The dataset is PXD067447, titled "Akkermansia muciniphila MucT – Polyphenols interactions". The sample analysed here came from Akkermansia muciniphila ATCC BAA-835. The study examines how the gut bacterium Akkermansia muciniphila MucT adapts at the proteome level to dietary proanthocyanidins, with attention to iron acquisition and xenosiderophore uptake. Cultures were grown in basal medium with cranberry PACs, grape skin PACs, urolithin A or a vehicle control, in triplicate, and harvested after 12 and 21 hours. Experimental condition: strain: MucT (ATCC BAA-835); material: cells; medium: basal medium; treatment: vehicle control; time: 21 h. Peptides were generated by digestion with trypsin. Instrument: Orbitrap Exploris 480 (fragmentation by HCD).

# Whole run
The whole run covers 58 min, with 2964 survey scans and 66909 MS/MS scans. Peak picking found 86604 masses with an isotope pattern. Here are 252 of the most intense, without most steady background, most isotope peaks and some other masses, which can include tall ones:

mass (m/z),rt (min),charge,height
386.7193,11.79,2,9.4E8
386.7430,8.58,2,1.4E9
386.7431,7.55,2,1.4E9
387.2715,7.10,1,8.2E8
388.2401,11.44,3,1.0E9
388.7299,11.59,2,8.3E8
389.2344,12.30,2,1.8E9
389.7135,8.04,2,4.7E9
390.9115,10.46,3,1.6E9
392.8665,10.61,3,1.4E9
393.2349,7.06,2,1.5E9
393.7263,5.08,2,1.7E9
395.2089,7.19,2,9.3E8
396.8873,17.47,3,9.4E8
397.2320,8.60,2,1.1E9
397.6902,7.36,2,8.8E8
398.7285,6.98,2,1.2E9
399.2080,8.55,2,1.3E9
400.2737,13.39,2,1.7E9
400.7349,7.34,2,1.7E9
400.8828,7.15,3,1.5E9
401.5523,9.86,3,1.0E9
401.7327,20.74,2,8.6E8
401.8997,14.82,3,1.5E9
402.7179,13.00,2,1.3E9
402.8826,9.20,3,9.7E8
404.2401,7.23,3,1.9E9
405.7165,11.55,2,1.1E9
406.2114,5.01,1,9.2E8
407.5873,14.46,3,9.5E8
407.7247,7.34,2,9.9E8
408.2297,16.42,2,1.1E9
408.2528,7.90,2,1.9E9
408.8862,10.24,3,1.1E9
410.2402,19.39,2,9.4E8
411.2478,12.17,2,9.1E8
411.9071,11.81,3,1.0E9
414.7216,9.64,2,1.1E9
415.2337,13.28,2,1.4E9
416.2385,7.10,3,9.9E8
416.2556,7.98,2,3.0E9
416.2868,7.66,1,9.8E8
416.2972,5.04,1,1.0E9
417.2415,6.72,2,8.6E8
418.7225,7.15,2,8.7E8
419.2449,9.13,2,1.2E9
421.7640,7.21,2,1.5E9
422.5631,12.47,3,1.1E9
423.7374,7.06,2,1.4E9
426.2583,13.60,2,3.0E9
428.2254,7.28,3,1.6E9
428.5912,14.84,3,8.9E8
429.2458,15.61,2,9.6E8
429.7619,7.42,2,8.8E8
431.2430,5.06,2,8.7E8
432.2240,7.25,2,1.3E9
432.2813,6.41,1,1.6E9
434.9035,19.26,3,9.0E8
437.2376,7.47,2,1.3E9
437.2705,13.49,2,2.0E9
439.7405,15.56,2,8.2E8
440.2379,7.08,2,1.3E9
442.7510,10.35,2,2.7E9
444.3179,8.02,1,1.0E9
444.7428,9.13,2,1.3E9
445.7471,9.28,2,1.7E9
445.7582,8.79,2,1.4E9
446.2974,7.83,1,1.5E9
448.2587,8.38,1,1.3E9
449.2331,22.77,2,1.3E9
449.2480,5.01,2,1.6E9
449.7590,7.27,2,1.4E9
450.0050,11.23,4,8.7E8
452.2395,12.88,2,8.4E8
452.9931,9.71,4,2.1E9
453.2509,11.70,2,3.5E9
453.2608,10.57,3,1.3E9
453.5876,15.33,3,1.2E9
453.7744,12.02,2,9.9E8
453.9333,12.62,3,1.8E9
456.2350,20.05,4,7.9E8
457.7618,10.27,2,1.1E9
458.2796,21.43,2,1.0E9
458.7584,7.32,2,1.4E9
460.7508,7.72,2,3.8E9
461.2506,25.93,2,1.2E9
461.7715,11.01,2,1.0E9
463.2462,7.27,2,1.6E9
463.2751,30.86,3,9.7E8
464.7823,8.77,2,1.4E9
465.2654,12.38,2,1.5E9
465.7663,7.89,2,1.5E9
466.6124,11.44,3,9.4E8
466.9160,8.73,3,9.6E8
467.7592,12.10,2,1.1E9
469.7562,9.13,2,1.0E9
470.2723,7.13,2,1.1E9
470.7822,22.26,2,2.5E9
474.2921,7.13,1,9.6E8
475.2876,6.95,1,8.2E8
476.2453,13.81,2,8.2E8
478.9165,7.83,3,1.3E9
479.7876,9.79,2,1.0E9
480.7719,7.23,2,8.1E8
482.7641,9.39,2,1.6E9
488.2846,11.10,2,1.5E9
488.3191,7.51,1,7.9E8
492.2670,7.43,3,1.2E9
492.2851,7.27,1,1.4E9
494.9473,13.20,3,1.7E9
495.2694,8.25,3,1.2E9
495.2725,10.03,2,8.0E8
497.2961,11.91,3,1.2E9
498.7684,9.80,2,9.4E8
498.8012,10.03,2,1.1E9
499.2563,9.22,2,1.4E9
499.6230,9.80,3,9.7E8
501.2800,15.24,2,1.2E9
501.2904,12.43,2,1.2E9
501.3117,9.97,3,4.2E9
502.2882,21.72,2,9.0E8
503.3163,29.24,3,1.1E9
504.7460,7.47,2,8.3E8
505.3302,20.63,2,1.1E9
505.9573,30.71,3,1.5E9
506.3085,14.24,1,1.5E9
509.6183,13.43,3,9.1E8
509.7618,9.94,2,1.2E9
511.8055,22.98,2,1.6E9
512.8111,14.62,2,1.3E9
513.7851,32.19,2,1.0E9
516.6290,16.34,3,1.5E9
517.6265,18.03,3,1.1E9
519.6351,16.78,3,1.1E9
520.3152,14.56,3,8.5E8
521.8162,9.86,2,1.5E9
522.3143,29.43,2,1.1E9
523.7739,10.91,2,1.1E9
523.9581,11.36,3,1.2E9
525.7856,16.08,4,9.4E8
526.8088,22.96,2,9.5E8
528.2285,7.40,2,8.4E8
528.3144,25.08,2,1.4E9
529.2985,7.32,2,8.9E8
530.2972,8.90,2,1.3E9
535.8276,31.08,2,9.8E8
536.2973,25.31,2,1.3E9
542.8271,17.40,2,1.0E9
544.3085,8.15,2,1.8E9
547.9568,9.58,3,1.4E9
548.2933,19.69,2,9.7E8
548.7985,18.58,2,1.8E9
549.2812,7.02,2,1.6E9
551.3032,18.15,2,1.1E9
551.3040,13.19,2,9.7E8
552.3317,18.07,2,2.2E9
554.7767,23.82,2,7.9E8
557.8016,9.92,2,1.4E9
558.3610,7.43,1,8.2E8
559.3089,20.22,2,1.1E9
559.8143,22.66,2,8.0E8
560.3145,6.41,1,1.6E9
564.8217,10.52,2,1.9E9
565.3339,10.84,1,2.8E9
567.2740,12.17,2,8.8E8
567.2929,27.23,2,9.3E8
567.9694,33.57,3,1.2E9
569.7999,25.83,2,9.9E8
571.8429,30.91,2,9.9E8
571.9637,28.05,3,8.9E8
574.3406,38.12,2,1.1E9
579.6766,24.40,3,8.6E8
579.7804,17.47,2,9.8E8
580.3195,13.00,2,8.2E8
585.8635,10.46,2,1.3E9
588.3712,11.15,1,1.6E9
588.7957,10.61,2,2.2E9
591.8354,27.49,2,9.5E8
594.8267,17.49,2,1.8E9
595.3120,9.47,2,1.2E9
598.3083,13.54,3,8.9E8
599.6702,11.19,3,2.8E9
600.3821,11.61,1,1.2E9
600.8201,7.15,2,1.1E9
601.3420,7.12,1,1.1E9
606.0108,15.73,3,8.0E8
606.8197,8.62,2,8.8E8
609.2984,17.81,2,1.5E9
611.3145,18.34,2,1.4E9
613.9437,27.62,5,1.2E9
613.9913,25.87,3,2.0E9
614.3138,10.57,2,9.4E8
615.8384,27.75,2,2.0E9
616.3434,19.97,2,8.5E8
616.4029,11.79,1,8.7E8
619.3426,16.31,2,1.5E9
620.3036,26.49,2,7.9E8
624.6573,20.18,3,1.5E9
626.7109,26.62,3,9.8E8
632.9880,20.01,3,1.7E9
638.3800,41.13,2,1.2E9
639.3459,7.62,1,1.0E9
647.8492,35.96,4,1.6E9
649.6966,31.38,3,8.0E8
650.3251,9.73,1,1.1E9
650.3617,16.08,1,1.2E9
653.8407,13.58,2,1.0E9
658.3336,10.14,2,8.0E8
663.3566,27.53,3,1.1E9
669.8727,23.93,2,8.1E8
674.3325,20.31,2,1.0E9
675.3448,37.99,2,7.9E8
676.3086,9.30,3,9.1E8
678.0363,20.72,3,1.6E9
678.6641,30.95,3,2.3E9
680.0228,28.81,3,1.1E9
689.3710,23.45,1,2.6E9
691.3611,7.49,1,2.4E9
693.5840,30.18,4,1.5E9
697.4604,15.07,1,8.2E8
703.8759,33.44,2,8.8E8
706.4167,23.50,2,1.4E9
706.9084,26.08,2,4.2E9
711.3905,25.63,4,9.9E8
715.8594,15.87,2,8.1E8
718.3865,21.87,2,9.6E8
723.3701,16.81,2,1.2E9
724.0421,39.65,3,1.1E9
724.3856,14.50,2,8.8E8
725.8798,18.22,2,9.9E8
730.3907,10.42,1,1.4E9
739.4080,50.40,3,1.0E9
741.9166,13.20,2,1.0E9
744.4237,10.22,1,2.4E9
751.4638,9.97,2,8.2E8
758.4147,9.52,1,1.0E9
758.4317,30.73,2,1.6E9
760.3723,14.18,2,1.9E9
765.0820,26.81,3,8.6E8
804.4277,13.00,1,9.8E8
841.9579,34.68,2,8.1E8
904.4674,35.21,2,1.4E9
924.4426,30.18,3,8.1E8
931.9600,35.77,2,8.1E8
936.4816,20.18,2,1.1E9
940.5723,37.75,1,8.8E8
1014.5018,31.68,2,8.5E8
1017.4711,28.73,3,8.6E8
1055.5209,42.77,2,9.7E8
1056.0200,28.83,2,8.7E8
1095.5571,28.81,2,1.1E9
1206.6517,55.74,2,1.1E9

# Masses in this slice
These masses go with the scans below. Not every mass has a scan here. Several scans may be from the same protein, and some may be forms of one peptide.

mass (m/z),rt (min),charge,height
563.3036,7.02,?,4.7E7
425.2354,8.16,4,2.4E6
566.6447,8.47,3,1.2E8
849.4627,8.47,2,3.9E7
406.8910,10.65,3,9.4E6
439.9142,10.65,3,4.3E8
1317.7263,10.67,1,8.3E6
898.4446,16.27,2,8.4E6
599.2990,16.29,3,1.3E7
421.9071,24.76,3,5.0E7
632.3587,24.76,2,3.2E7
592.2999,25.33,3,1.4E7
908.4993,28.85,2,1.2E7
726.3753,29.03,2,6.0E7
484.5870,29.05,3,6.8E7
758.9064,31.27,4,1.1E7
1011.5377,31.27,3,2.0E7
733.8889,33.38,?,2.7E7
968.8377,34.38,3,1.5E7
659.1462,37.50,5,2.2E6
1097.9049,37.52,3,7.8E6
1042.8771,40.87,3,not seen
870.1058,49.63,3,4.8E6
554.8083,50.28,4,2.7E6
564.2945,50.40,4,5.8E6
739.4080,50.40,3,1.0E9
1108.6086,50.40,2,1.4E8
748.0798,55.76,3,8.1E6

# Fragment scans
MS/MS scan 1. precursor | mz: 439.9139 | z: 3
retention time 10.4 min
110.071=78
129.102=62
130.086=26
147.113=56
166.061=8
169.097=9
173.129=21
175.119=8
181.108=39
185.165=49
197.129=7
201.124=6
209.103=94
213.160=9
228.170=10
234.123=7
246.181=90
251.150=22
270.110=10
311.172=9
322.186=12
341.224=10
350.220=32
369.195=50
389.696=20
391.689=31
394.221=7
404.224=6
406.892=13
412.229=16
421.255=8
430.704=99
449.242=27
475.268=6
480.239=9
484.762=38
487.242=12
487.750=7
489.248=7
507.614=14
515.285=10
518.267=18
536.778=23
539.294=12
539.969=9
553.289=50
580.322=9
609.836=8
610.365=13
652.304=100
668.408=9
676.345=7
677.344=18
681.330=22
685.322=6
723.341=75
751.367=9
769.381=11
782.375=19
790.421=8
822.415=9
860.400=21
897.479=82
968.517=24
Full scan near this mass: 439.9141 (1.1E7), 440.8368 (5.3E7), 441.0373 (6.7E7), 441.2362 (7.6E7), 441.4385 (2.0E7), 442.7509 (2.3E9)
Interpretation: VLHAPERPGDVK [very strong]
Source protein: NAD-dependent epimerase/dehydratase (Amuc_0029, B2UL87)
Fragment assignments:
imm. H 110.07
y1-18 129.10
y1-17 130.09
y1 147.11
int. AP 169.10
y3(2+) 181.11
a2 185.17
int. HA 209.10
b2 213.16
y2-18 228.17
y2 246.18
int. LH 251.15
int. PGD 270.11
int. LHA 322.19
b3 350.22
y10(3+) 369.20
y11(3+) 406.89
b4 421.26
y8(2+) 449.24
y9(2+) 484.76
y5 515.29
b10(2+) 536.78
y10(2+) 553.29
y11(2+) 609.84
int. PERPGD 652.30
y8 897.48
y9 968.52

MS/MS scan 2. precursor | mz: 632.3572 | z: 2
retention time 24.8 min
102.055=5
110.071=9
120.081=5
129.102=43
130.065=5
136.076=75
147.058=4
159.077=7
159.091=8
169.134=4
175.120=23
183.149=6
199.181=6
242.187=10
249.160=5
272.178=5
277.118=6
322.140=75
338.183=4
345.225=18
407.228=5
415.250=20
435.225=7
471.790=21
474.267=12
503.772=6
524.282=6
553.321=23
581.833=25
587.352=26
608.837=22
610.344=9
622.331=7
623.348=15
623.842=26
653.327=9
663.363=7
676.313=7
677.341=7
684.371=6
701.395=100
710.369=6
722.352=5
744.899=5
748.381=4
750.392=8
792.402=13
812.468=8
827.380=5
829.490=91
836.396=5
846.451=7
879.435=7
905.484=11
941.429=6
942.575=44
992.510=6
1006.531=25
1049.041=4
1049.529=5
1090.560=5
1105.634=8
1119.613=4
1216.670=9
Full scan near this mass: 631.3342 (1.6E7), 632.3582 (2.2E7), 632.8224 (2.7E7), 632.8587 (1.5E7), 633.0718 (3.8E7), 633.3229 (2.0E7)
Interpretation: TGYLKNLEGLR [very strong]
Source protein: NAD-dependent epimerase/dehydratase (Amuc_0029, B2UL87)
Fragment assignments:
imm. E 102.06
imm. Y 136.08
b2 159.08
y1 175.12
int. LK 242.19
b3 322.14
y3 345.23
a4 407.23
y7(2+) 415.25
b4 435.23
y8(2+) 471.79
y4 474.27
y9(2+) 553.32
y10(2+) 581.83
y5 587.35
p-18(2+) 623.35
p-17(2+) 623.84
y6-17 684.37
y6 701.40
y7-17 812.47
y7 829.49
y8 942.58
y9 1105.63

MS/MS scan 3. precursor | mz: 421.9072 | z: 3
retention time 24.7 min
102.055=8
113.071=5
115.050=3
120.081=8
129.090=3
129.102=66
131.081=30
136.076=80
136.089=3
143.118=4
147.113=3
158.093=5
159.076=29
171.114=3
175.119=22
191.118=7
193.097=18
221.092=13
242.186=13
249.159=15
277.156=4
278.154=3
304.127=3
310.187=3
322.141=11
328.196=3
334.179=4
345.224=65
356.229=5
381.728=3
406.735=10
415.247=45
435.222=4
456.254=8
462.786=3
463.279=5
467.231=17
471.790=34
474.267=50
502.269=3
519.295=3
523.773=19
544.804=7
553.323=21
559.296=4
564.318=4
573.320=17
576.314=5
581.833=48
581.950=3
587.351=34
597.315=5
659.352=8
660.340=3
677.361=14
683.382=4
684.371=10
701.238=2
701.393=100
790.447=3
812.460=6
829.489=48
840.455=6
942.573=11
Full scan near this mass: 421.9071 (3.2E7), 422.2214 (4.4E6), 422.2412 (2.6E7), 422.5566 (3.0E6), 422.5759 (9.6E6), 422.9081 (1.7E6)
Same neutral mass as scan 2, at another charge and at about the same time. Shared peaks include that scan's y5, y6, y7, y7(2+), y8, y8(2+), y9(2+) and y10(2+).
Interpretation: TGYLKNLEGLR [very strong]
Source protein: NAD-dependent epimerase/dehydratase (Amuc_0029, B2UL87)
Fragment assignments:
imm. E 102.06
a2 131.08
imm. Y 136.08
int. GL-28 143.12
y1-17 158.09
b2 159.08
int. GL 171.11
y1 175.12
int. GY-28 193.10
int. GY 221.09
int. LK 242.19
int. YL-28 249.16
int. YL 277.16
b3-18 304.13
b3 322.14
y3-17 328.20
int. GYL 334.18
y3 345.22
int. LKN 356.23
y7-17(2+) 406.74
y7(2+) 415.25
b4 435.22
y4-18 456.25
y8-18(2+) 462.79
y8-17(2+) 463.28
y8(2+) 471.79
y4 474.27
int. YLKN 519.30
y9-17(2+) 544.80
y9(2+) 553.32
y10-17(2+) 573.32
y10(2+) 581.83
y5 587.35
b6-18 659.35
b6-17 660.34
b6 677.36
y6-18 683.38
y6-17 684.37
y6 701.39
b7 790.45
y7-17 812.46
y7 829.49
y8 942.57

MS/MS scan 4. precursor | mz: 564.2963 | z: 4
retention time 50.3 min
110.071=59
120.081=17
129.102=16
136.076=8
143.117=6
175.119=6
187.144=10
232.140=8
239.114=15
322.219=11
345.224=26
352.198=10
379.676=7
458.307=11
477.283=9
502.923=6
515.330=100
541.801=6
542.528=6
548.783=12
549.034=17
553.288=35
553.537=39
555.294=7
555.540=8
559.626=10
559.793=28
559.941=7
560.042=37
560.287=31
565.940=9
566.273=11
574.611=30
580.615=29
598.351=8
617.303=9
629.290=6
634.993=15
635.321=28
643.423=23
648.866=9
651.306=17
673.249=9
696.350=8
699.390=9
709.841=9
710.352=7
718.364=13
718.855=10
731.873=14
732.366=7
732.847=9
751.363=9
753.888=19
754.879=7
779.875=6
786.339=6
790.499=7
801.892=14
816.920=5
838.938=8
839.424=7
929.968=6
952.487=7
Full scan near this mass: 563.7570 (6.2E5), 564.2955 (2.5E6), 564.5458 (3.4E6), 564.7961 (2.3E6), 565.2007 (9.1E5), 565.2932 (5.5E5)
Interpretation: no reliable match

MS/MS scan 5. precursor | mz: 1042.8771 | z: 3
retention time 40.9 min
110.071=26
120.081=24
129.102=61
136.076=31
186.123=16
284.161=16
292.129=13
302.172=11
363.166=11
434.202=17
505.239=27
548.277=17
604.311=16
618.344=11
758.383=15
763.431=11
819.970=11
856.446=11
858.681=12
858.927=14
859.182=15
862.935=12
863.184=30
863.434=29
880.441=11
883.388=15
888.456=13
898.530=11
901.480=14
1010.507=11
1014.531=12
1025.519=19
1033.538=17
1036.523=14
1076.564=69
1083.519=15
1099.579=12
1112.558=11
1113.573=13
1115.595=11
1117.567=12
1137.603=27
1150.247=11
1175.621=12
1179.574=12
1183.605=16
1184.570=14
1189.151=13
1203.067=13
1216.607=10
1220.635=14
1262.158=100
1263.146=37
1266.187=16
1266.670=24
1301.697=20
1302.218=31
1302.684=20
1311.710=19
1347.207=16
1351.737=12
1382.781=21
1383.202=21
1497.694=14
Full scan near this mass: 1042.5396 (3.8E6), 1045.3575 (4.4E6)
Interpretation: GAYAAAVPIFIEKAVKGEDITVYGDGSQTR [strong]
Source protein: NAD-dependent epimerase/dehydratase (Amuc_0029, B2UL87)
Fragment assignments:
imm. F 120.08
imm. Y 136.08
b3 292.13
b4 363.17
b5 434.20
b6 505.24
y5 548.28
b7 604.31
y16(2+) 862.94
y8 883.39
y10 1083.52
y11-17 1179.57
y23(2+) 1262.16
y24-18(2+) 1302.68
y24(2+) 1311.71
y25(2+) 1347.21
y14 1497.69

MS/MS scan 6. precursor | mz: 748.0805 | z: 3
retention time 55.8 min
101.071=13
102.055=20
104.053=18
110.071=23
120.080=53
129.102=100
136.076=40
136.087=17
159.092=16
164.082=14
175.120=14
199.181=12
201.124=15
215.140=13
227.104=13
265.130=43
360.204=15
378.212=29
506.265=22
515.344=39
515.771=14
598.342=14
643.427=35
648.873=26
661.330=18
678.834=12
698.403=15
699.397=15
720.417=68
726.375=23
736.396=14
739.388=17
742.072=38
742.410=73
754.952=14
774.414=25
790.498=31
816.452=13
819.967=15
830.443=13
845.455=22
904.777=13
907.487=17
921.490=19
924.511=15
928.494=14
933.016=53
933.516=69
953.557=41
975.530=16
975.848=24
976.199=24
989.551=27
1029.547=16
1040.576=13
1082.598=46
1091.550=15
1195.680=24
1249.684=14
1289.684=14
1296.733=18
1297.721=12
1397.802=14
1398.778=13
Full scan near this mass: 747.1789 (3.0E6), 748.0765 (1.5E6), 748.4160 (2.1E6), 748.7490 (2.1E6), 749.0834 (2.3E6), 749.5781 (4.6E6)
Interpretation: [Delta:H(2)C(2)]-HTLPEGLATTLEYFKGILGR [moderate]
Source protein: NAD-dependent epimerase/dehydratase (Amuc_0029, B2UL87), if the peptide is right
Fragment assignments:
imm. E 102.06
imm. H 110.07
imm. F 120.08
imm. Y 136.08
a1 136.09
b1 164.08
y1 175.12
int. TL 215.14
int. PE 227.10
b2 265.13
b3-18 360.20
b3 378.21
y10(2+) 598.34
y6 643.43
y11(2+) 648.87
b6 661.33
y12(2+) 699.40
p-18(3+) 742.07
p-17(3+) 742.41
b7 774.41
y7 790.50
y15(2+) 819.97
b8 845.46
y17-17(2+) 924.51
b9-18 928.49
y17(2+) 933.02
y17(2+) isotope 933.52
y8 953.56
y18(2+) 989.55
b10-18 1029.55
y9 1082.60
y10 1195.68
b12 1289.68
y11 1296.73
y12 1397.80

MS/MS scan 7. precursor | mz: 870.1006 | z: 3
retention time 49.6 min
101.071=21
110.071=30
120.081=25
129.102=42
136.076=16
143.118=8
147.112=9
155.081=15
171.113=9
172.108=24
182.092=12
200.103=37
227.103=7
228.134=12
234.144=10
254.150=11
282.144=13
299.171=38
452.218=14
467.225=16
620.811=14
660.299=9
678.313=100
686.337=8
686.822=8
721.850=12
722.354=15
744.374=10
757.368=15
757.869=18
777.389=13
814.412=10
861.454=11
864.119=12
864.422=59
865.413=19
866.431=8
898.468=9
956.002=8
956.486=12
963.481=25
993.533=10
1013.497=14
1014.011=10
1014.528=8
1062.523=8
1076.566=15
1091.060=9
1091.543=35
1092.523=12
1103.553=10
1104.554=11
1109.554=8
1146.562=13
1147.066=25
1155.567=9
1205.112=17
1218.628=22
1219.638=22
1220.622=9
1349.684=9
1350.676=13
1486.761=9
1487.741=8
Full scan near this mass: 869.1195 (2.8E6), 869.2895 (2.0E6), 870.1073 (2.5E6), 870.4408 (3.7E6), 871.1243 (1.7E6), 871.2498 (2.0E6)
Interpretation: no confident match

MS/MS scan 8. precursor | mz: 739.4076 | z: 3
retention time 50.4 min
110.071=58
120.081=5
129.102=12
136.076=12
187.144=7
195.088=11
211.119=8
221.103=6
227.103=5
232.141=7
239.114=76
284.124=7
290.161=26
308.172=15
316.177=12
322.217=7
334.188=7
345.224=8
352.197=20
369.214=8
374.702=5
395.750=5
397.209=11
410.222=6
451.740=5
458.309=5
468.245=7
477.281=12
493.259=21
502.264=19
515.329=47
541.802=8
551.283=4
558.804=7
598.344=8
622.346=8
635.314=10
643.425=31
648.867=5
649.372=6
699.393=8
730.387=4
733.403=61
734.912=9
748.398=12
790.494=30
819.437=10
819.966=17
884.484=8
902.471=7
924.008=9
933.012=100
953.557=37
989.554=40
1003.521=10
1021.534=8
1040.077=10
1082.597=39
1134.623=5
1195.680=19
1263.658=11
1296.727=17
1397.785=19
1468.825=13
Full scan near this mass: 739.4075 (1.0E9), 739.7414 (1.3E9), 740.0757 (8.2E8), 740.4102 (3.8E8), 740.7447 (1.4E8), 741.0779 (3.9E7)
Interpretation: HTLPEGLATTLEYFKGILGR [very strong]
Source protein: NAD-dependent epimerase/dehydratase (Amuc_0029, B2UL87)
Fragment assignments:
imm. H 110.07
imm. F 120.08
imm. Y 136.08
a2 211.12
b2-18 221.10
int. PE 227.10
y2 232.14
b2 239.11
int. PEG 284.12
y6(2+) 322.22
b3-18 334.19
y3 345.22
b3 352.20
b7(2+) 374.70
y7(2+) 395.75
int. LPEG 397.21
b8(2+) 410.22
b9-18(2+) 451.74
y4 458.31
int. PEGLA 468.25
y8(2+) 477.28
b10-18(2+) 502.26
y5 515.33
y9(2+) 541.80
b11-18(2+) 558.80
y10(2+) 598.34
y17(3+) 622.35
b6 635.31
y6 643.43
y11(2+) 648.87
y11(2+) isotope 649.37
y12(2+) 699.39
b7-18 730.39
p-18(3+) 733.40
y13(2+) 734.91
b7 748.40
y7 790.49
b8 819.44
y15(2+) 819.97
y16(2+) 884.48
b9-18 902.47
y17-18(2+) 924.01
y17(2+) 933.01
y8 953.56
y18(2+) 989.55
b10-18 1003.52
b10 1021.53
y19(2+) 1040.08
y9 1082.60
b11 1134.62
y10 1195.68
b12 1263.66
y11 1296.73
y12 1397.79
y13 1468.83

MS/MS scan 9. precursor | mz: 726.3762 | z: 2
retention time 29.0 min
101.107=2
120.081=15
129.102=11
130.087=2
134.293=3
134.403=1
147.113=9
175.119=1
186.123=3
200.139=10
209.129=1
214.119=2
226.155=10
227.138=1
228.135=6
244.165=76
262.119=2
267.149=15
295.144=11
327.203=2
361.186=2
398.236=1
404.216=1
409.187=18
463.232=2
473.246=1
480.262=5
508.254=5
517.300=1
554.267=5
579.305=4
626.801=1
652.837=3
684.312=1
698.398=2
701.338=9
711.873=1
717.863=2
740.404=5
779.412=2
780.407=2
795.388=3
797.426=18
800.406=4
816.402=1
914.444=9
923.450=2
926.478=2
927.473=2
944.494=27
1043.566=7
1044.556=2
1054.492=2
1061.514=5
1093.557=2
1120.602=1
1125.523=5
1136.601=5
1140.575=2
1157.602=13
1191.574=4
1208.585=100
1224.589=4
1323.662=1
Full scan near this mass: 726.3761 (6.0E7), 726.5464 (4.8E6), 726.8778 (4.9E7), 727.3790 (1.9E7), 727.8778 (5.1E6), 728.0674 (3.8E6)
Interpretation: FFNVFGPRQDPK [very strong]
Source protein: NAD-dependent epimerase/dehydratase (Amuc_0029, B2UL87)
Fragment assignments:
imm. K 101.11
imm. F 120.08
y1-18 129.10
y1-17 130.09
y1 147.11
int. NV-28 186.12
int. NV 214.12
y2-18 226.16
y2-17 227.14
y2 244.17
int. FN 262.12
a2 267.15
b2 295.14
int. FNV 361.19
b3 409.19
a4 480.26
b4 508.25
y10(2+) 579.31
y11(2+) 652.84
p-17(2+) 717.86
y6 740.40
y7-18 779.41
y7-17 780.41
y7 797.43
y8-18 926.48
y8-17 927.47
y8 944.49
y9 1043.57
b9 1093.56
y10-17 1140.58
y10 1157.60
b10 1208.59
Probably co-isolated: NIVAMQYDLAEGK, 2+, precursor 726.37. Ions: b2 228.14, b3 327.20, b4 398.24, y4 404.22, y5 517.30, y7 795.39, y8 923.45, y9 1054.49, y10 1125.52, y11 1224.59

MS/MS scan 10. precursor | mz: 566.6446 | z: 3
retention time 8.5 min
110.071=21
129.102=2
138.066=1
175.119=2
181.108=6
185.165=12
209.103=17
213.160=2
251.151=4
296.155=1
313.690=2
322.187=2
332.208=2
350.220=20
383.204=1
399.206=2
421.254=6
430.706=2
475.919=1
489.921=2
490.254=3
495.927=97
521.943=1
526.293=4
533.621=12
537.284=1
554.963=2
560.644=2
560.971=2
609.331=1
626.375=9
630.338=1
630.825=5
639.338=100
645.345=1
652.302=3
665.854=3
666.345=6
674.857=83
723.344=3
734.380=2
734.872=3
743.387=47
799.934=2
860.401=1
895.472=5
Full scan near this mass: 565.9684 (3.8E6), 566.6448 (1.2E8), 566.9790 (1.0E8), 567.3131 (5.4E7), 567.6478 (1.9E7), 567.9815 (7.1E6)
Compared with scan 1, the neutral mass is about 380.19 Da heavier. The peaks in common include that scan's b2, b3 and b4. Moved by the same mass, divided by the ion's charge: that scan's y2 to 626.38 (y5 here), y5 to 895.47 (y8 here), y8(2+) to 639.34 (y11(2+) here), y9(2+) to 674.86 (y12(2+) here), y10(2+) to 743.39 (y13(2+) here).
Interpretation: VLHAPERPGDVKHSR [very strong]
Source protein: NAD-dependent epimerase/dehydratase (Amuc_0029, B2UL87)
Fragment assignments:
imm. H 110.07
y1 175.12
int. HA-28 181.11
a2 185.17
int. HA 209.10
b2 213.16
int. LH 251.15
y5(2+) 313.69
int. LHA 322.19
b3-18 332.21
b3 350.22
int. PER 383.20
y3 399.21
b4 421.25
y13(3+) 495.93
y9(2+) 526.29
y14(3+) 533.62
p-18(3+) 560.64
p-17(3+) 560.97
y5 626.38
y11-18(2+) 630.34
y11-17(2+) 630.83
y11(2+) 639.34
int. PERPGD 652.30
y12-18(2+) 665.85
y12-17(2+) 666.35
y12(2+) 674.86
y13-18(2+) 734.38
y13-17(2+) 734.87
y13(2+) 743.39
y14(2+) 799.93
y8 895.47

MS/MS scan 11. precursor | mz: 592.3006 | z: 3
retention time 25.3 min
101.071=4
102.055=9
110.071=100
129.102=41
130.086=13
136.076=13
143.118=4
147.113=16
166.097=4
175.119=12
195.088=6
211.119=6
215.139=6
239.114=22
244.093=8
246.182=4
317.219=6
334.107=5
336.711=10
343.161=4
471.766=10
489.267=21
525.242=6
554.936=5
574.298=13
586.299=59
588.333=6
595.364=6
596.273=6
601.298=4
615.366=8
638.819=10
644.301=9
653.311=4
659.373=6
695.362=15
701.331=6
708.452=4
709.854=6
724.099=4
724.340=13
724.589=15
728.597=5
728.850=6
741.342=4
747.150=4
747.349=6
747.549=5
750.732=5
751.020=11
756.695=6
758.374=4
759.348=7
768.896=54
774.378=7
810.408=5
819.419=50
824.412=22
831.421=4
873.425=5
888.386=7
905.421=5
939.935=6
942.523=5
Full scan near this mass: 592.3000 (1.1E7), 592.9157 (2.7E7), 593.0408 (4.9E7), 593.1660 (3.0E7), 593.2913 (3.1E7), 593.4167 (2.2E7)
Interpretation: HTFIEGSICDRELVR [very strong]
Source protein: NAD-dependent epimerase/dehydratase (Amuc_0029, B2UL87)
Fragment assignments:
imm. E 102.06
imm. H 110.07
y1 175.12
a2 211.12
b2 239.11
y5(2+) 336.71
y10(2+) 574.30
p-18(3+) 586.30
y11(2+) 638.82
y12(2+) 695.36
y13(2+) 768.90
y14-18(2+) 810.41
y14(2+) 819.42
y7-17 873.43

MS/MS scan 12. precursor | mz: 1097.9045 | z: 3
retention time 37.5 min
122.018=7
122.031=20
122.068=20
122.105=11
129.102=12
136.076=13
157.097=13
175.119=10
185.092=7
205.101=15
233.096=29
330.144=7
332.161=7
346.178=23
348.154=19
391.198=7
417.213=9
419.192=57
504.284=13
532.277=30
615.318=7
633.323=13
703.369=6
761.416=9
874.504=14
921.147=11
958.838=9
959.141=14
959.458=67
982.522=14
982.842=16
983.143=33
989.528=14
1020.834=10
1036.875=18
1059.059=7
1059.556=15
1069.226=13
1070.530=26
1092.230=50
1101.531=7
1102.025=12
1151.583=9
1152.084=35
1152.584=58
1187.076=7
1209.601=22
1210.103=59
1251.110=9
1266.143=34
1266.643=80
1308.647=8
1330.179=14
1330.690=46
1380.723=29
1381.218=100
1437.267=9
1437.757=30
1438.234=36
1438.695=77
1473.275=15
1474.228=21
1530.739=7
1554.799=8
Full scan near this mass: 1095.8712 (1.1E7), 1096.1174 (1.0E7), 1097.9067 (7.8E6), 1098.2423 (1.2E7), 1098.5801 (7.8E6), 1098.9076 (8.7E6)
Interpretation: SPYAITKLDGEYYLNMFRAEGKINTAAVR [strong]
Source protein: NAD-dependent epimerase/dehydratase (Amuc_0029, B2UL87)
Fragment assignments:
imm. Y 136.08
a2 157.10
y1 175.12
b2 185.09
b3-18 330.14
int. PYA 332.16
b3 348.15
a4 391.20
b4 419.19
a5 504.28
b5 532.28
b6-18 615.32
b6 633.32
b7 761.42
b8 874.50
b9 989.53
y18(2+) 1059.06
y18(2+) isotope 1059.56
p-17(3+) 1092.23
y20(2+) 1152.08
y20(2+) isotope 1152.58
y21(2+) 1209.60
y21(2+) isotope 1210.10
y22(2+) 1266.14
y22(2+) isotope 1266.64
y23(2+) 1330.18
y24(2+) 1380.72
y25(2+) 1437.27
b25(2+) 1438.70
b26(2+) 1474.23

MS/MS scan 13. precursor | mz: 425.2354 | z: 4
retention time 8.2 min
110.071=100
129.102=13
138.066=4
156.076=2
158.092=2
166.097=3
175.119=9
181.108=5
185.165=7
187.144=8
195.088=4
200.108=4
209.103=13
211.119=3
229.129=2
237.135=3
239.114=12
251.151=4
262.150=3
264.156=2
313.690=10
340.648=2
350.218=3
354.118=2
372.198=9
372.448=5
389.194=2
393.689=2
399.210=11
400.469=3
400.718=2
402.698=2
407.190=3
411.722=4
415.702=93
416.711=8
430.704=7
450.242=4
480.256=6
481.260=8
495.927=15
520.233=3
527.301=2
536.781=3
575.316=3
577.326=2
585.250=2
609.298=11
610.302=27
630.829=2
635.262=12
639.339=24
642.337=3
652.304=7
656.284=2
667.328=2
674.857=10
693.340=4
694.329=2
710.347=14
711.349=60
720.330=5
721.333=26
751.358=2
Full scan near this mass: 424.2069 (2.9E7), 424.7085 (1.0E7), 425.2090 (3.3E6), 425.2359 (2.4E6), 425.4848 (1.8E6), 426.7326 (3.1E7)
Same neutral mass as scan 10, in a different charge state and at about the same time. Shared peaks include that scan's b3, y1, y3, y5(2+), y11(2+), y12(2+) and y13(3+).
Interpretation: VLHAPERPGDVKHSR [very strong]
Source protein: NAD-dependent epimerase/dehydratase (Amuc_0029, B2UL87)
Fragment assignments:
imm. H 110.07
y1-17 158.09
y1 175.12
a2 185.17
y3(2+) 200.11
y2 262.15
y4(2+) 264.16
y5(2+) 313.69
b3 350.22
y13(4+) 372.20
y13(4+) isotope 372.45
y3 399.21
y14(4+) 400.47
y14(4+) isotope 400.72
y12(3+) 450.24
int. PERP 480.26
y13(3+) 495.93
y4 527.30
b10(2+) 536.78
y11-17(2+) 630.83
y11(2+) 639.34
int. PERPGD 652.30
y12(2+) 674.86

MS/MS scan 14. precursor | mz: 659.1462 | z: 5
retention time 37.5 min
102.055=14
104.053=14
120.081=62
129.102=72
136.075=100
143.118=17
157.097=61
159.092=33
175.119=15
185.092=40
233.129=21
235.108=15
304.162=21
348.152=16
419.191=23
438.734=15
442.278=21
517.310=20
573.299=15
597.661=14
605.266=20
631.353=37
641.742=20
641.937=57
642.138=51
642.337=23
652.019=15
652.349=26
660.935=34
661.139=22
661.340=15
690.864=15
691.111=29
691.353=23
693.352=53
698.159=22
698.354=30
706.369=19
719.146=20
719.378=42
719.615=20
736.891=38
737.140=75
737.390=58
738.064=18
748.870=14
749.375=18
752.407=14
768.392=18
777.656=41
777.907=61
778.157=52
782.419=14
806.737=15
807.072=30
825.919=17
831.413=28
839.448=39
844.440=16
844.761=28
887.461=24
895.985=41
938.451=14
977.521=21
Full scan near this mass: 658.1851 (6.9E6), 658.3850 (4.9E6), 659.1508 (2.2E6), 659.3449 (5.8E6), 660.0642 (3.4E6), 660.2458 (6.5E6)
The same neutral mass as scan 12, at another charge and at about the same time. Recurring here: that scan's b2, b3, b4 and y1.
Interpretation: SPYAITKLDGEYYLNMFRAEGKINTAAVR [very strong]
Source protein: NAD-dependent epimerase/dehydratase (Amuc_0029, B2UL87)
Fragment assignments:
imm. E 102.06
imm. M 104.05
imm. F 120.08
imm. Y 136.08
a2 157.10
y1 175.12
b2 185.09
b3 348.15
b4 419.19
y5 517.31
y16(3+) 597.66
y6 631.35
y17(3+) 652.02
y17(3+) isotope 652.35
y18(3+) 706.37
y19(3+) 749.38
y20(3+) 768.39
y14(2+) 782.42
y21(3+) 806.74
y21(3+) isotope 807.07
y15(2+) 839.45
y22(3+) 844.44
y16-17(2+) 887.46
y16(2+) 895.99
y17(2+) 977.52

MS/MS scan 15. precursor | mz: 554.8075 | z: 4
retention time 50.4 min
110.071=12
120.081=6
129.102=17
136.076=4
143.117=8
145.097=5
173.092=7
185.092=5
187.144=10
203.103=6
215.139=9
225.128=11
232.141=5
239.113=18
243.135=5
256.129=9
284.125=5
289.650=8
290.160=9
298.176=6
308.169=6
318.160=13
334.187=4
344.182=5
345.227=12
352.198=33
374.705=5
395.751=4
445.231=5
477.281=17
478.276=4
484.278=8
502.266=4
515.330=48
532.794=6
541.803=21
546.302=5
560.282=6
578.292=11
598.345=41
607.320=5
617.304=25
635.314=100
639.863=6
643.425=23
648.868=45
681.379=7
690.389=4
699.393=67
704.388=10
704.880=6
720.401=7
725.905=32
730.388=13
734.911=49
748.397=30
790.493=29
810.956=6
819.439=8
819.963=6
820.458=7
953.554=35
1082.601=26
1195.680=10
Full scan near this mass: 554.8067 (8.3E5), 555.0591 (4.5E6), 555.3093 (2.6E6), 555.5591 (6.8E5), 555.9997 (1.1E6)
The same neutral mass as scan 8, in a different charge state and at about the same time. Recurring here: that scan's y9, y9(2+), y10, y10(2+), y11(2+), y12(2+), y13(2+) and y15(2+).
Interpretation: HTLPEGLATTLEYFKGILGR [very strong]
Source protein: NAD-dependent epimerase/dehydratase (Amuc_0029, B2UL87)
Fragment assignments:
imm. H 110.07
imm. F 120.08
imm. Y 136.08
int. AT-28 145.10
int. AT 173.09
int. TT-18 185.09
int. TL-28 187.14
int. TT 203.10
int. TL 215.14
b4(2+) 225.13
y2 232.14
b2 239.11
int. LE 243.14
int. PEG 284.13
b5(2+) 289.65
b6(2+) 318.16
b3-18 334.19
int. TLE 344.18
y3 345.23
b3 352.20
b7(2+) 374.71
y7(2+) 395.75
int. TTLE 445.23
y8(2+) 477.28
b10-18(2+) 502.27
y5 515.33
y9-18(2+) 532.79
y9(2+) 541.80
b5-18 560.28
b5 578.29
y10(2+) 598.35
a6 607.32
b6-18 617.30
b6 635.31
y11-18(2+) 639.86
y6 643.43
y11(2+) 648.87
y12-18(2+) 690.39
y12(2+) 699.39
a7 720.40
y13-18(2+) 725.91
b7-18 730.39
y13(2+) 734.91
b7 748.40
y7 790.49
y15-18(2+) 810.96
b8 819.44
y15(2+) 819.96
y15(2+) isotope 820.46
y8 953.55
y9 1082.60
y10 1195.68

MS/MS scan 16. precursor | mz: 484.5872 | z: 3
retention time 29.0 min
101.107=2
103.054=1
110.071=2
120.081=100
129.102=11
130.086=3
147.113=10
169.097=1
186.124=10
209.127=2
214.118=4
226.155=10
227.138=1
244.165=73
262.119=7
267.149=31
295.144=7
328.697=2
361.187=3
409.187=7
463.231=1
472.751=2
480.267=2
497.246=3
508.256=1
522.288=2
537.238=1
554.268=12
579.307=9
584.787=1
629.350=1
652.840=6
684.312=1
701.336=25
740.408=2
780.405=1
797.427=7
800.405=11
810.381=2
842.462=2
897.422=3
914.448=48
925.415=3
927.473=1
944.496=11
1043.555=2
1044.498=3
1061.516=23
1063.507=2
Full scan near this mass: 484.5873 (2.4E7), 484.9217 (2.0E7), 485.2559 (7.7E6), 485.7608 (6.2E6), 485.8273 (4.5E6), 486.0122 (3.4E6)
Same neutral mass as scan 9, at another charge and at about the same time. Recurring here: that scan's y1, y2, y6, y7, y8, y9, y10(2+) and y11(2+).
Interpretation: FFNVFGPRQDPK [very strong]
Source protein: NAD-dependent epimerase/dehydratase (Amuc_0029, B2UL87)
Fragment assignments:
imm. K 101.11
imm. F 120.08
y1-18 129.10
y1-17 130.09
y1 147.11
int. NV-28 186.12
int. NV 214.12
y2-18 226.16
y2-17 227.14
y2 244.17
int. FN 262.12
a2 267.15
b2 295.14
int. FNV 361.19
b3 409.19
y8(2+) 472.75
int. PRQD 497.25
b4 508.26
y9(2+) 522.29
y10(2+) 579.31
y11(2+) 652.84
y6 740.41
y7-17 780.41
y7 797.43
y8-17 927.47
y8 944.50
y9 1043.56

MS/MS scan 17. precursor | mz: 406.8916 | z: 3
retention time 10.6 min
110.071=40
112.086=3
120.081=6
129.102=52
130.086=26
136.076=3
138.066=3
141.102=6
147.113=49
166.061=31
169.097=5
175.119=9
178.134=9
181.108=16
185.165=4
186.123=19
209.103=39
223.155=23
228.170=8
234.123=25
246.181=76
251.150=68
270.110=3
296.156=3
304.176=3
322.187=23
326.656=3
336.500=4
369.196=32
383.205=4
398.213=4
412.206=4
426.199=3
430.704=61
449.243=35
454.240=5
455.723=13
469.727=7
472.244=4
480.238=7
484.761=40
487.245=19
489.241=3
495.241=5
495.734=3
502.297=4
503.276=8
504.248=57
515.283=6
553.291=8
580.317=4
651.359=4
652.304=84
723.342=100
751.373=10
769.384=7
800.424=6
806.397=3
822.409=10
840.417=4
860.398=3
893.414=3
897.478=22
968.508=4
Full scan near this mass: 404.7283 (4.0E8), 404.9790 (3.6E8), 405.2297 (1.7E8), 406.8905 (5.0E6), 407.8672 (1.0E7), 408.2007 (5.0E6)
Against scan 1, the neutral mass is about 99.07 Da lighter. The two peak together, so the shorter may have broken off the longer in the ion source. Shared peaks include scan 1's y3(2+), y5, y8, y8(2+), y9, y9(2+), y10(2+) and y10(3+). Moved by the same mass, divided by the ion's charge: that scan's b3 to 251.15 (b2 here), b4 to 322.19 (b3 here), b10(2+) to 487.25 (b9(2+) here).
Interpretation: LHAPERPGDVK [very strong]
Source protein: NAD-dependent epimerase/dehydratase (Amuc_0029, B2UL87)
Fragment assignments:
imm. H 110.07
imm. R-17 112.09
y1-18 129.10
y1-17 130.09
int. AP-28 141.10
y1 147.11
int. AP 169.10
y3(2+) 181.11
int. HA 209.10
a2 223.16
y2-18 228.17
y2 246.18
b2 251.15
int. PGD 270.11
b3-18 304.18
b3 322.19
y10(3+) 369.20
int. PER 383.21
y8(2+) 449.24
int. APER 454.24
y9(2+) 484.76
b9(2+) 487.25
y5 515.28
y10(2+) 553.29
int. PERPGD 652.30
y7 800.42
y8 897.48
y9 968.51

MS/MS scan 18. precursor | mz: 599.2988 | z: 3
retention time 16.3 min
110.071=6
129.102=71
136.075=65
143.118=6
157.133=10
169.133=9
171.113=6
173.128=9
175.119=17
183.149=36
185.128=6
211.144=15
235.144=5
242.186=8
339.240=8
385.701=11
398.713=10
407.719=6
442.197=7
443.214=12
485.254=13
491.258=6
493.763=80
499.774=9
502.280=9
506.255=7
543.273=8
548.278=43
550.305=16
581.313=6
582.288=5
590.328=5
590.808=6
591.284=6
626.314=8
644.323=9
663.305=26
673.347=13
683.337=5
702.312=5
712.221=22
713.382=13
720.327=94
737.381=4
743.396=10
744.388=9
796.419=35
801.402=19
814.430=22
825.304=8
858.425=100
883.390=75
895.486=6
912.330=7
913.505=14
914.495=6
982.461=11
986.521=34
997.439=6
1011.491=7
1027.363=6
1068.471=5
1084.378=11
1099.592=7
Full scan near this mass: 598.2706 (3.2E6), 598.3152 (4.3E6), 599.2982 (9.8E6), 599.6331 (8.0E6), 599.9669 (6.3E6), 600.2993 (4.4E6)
Interpretation: AVKGEDITVYGDGSQTR [very strong]
Source protein: NAD-dependent epimerase/dehydratase (Amuc_0029, B2UL87)
Fragment assignments:
imm. Y 136.08
a2 143.12
b2 171.11
y1 175.12
b8-18(2+) 398.71
b8(2+) 407.72
y8(2+) 442.20
y4 491.26
y5 548.28
b6-18 582.29
y6 663.31
y7-18 702.31
b7 713.38
y7 720.33
b8-18 796.42
b8 814.43
y8 883.39
b9-18 895.49
b9 913.51
y9 982.46

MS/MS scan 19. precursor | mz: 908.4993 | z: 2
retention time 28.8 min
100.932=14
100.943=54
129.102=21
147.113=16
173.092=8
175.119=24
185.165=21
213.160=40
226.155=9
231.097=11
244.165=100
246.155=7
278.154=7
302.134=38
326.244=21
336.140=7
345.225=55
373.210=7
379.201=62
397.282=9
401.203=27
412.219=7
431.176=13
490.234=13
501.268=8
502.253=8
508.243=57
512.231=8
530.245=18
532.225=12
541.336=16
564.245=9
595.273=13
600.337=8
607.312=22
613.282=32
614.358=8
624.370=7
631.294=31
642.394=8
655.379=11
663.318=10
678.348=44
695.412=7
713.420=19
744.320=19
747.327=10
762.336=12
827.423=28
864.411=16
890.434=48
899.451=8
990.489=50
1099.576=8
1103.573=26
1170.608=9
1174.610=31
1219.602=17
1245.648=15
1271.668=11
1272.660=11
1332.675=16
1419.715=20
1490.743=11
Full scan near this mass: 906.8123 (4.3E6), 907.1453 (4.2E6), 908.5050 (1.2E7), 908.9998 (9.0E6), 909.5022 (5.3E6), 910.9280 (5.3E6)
Interpretation: IVLASSAAIYGDNPTVPK [very strong]
Source protein: NAD-dependent epimerase/dehydratase (Amuc_0029, B2UL87)
Fragment assignments:
y1-18 129.10
y1 147.11
a2 185.17
b2 213.16
y2-18 226.16
y2 244.17
b3 326.24
b4 397.28
int. NPTV 412.22
y5 541.34
b7-18 624.37
y6 655.38
b8-18 695.41
b8 713.42
y8 827.42
y9 990.49
y10 1103.57
y11 1174.61
y12 1245.65
y13 1332.68
y14 1419.72
y15 1490.74

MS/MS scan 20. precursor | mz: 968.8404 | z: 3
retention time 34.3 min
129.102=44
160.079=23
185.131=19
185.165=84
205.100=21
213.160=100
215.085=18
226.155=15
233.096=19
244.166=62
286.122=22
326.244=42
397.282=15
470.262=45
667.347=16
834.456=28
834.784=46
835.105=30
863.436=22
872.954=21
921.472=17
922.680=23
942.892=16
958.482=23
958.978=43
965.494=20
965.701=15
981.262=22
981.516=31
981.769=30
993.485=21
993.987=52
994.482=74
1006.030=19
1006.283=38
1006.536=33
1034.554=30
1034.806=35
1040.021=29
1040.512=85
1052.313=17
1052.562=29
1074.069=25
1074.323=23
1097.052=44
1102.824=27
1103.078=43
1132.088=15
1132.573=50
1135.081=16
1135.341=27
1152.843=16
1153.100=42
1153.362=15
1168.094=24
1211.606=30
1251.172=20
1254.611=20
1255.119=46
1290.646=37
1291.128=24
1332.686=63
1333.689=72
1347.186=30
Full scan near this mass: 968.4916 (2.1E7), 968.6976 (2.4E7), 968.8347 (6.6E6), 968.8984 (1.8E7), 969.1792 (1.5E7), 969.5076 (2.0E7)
Against scan 19, the neutral mass is about 1088.52 Da heavier. Recurring here: that scan's b2, b3, b4 and y2.
Interpretation: IVLASSAAIYGDNPTVPKLETMYPEPK [strong]
Source protein: NAD-dependent epimerase/dehydratase (Amuc_0029, B2UL87)
Fragment assignments:
y1-18 129.10
a2 185.17
b2 213.16
y2-18 226.16
y2 244.17
b3 326.24
b4 397.28
y4 470.26
y17(2+) 958.48
y17(2+) isotope 958.98
y23(2+) 1254.61
y23(2+) isotope 1255.12
y11 1332.69
y11 isotope 1333.69

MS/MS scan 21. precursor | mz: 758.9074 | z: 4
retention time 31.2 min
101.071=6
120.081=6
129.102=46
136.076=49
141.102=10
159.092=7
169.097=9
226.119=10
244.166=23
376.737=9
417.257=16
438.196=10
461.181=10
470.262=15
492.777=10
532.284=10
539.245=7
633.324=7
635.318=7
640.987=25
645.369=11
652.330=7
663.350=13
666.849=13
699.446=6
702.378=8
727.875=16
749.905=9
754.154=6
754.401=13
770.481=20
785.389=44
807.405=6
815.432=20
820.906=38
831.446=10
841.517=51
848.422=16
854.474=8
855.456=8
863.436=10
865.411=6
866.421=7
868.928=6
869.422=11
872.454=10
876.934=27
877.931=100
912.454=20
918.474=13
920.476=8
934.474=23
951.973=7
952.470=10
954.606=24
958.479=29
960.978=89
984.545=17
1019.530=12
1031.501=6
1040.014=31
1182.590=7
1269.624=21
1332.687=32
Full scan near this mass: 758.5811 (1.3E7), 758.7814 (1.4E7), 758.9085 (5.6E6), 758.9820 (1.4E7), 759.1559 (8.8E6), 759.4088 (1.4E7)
Relative to scan 20, this peptide measures about 128.10 Da heavier. Recurring here: that scan's y2, y4, y11 and y17(2+).
Interpretation: KIVLASSAAIYGDNPTVPKLETMYPEPK [strong]
Source protein: NAD-dependent epimerase/dehydratase (Amuc_0029, B2UL87)
Fragment assignments:
y1-18 129.10
imm. Y 136.08
y2 244.17
b8-18(2+) 376.74
y4 470.26
y5 633.32
b13(2+) 645.37
y11(2+) 666.85
b7 699.45
b14(2+) 702.38
p-18(4+) 754.40
b8 770.48
y14(2+) 815.43
b9 841.52
y7 865.41
y15(2+) 872.45
b10 954.61
y17(2+) 958.48
y18-17(2+) 1031.50
y18(2+) 1040.01
y11 1332.69
Probably co-isolated: CKNDKRPEILGAEDANLPAGPDTISYTSWLDNRK, 5+, precursor 758.38. Ions: y3 417.26, b4 461.18, y4 532.28, y6 831.45, y8 1019.53, y9 1182.59, y10 1269.62

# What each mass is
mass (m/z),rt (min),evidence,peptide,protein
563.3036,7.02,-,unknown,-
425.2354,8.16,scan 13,VLHAPERPGDVKHSR,NAD-dependent epimerase/dehydratase (B2UL87)
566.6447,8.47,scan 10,VLHAPERPGDVKHSR,NAD-dependent epimerase/dehydratase (B2UL87)
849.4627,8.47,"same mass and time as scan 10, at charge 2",VLHAPERPGDVKHSR,NAD-dependent epimerase/dehydratase (B2UL87)
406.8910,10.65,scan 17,LHAPERPGDVK,NAD-dependent epimerase/dehydratase (B2UL87)
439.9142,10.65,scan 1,VLHAPERPGDVK,NAD-dependent epimerase/dehydratase (B2UL87)
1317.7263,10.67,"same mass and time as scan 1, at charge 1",VLHAPERPGDVK,NAD-dependent epimerase/dehydratase (B2UL87)
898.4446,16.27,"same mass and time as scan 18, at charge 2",AVKGEDITVYGDGSQTR,NAD-dependent epimerase/dehydratase (B2UL87)
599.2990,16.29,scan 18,AVKGEDITVYGDGSQTR,NAD-dependent epimerase/dehydratase (B2UL87)
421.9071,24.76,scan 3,TGYLKNLEGLR,NAD-dependent epimerase/dehydratase (B2UL87)
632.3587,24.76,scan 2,TGYLKNLEGLR,NAD-dependent epimerase/dehydratase (B2UL87)
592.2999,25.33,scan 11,HTFIEGSICDRELVR,NAD-dependent epimerase/dehydratase (B2UL87)
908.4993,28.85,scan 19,IVLASSAAIYGDNPTVPK,NAD-dependent epimerase/dehydratase (B2UL87)
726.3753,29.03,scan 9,FFNVFGPRQDPK,NAD-dependent epimerase/dehydratase (B2UL87)
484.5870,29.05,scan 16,FFNVFGPRQDPK,NAD-dependent epimerase/dehydratase (B2UL87)
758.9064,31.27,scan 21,KIVLASSAAIYGDNPTVPKLETMYPEPK,NAD-dependent epimerase/dehydratase (B2UL87)
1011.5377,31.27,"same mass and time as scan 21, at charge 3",KIVLASSAAIYGDNPTVPKLETMYPEPK,NAD-dependent epimerase/dehydratase (B2UL87)
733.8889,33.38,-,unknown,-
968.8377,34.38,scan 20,IVLASSAAIYGDNPTVPKLETMYPEPK,NAD-dependent epimerase/dehydratase (B2UL87)
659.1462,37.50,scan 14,SPYAITKLDGEYYLNMFRAEGKINTAAVR,NAD-dependent epimerase/dehydratase (B2UL87)
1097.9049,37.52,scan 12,SPYAITKLDGEYYLNMFRAEGKINTAAVR,NAD-dependent epimerase/dehydratase (B2UL87)
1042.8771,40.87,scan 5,GAYAAAVPIFIEKAVKGEDITVYGDGSQTR,NAD-dependent epimerase/dehydratase (B2UL87)
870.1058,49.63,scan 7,unknown,-
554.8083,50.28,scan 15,HTLPEGLATTLEYFKGILGR,NAD-dependent epimerase/dehydratase (B2UL87)
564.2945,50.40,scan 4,unknown,-
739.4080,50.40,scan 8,HTLPEGLATTLEYFKGILGR,NAD-dependent epimerase/dehydratase (B2UL87)
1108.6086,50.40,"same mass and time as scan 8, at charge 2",HTLPEGLATTLEYFKGILGR,NAD-dependent epimerase/dehydratase (B2UL87)
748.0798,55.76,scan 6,[Delta:H(2)C(2)]-HTLPEGLATTLEYFKGILGR (uncertain),"NAD-dependent epimerase/dehydratase (B2UL87), if the peptide is right"

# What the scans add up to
- Scans 1, 2, 3, 5, 8, 9, 10, 11, 12, 13, 14, 15, 16, 17, 18, 19, 20 and 21: 13 peptides of NAD-dependent epimerase/dehydratase (Amuc_0029, B2UL87). These scans cover residues 35-60, 110-208, 260-274 and 289-308 of its 308 residues. Scan 6 may belong here too.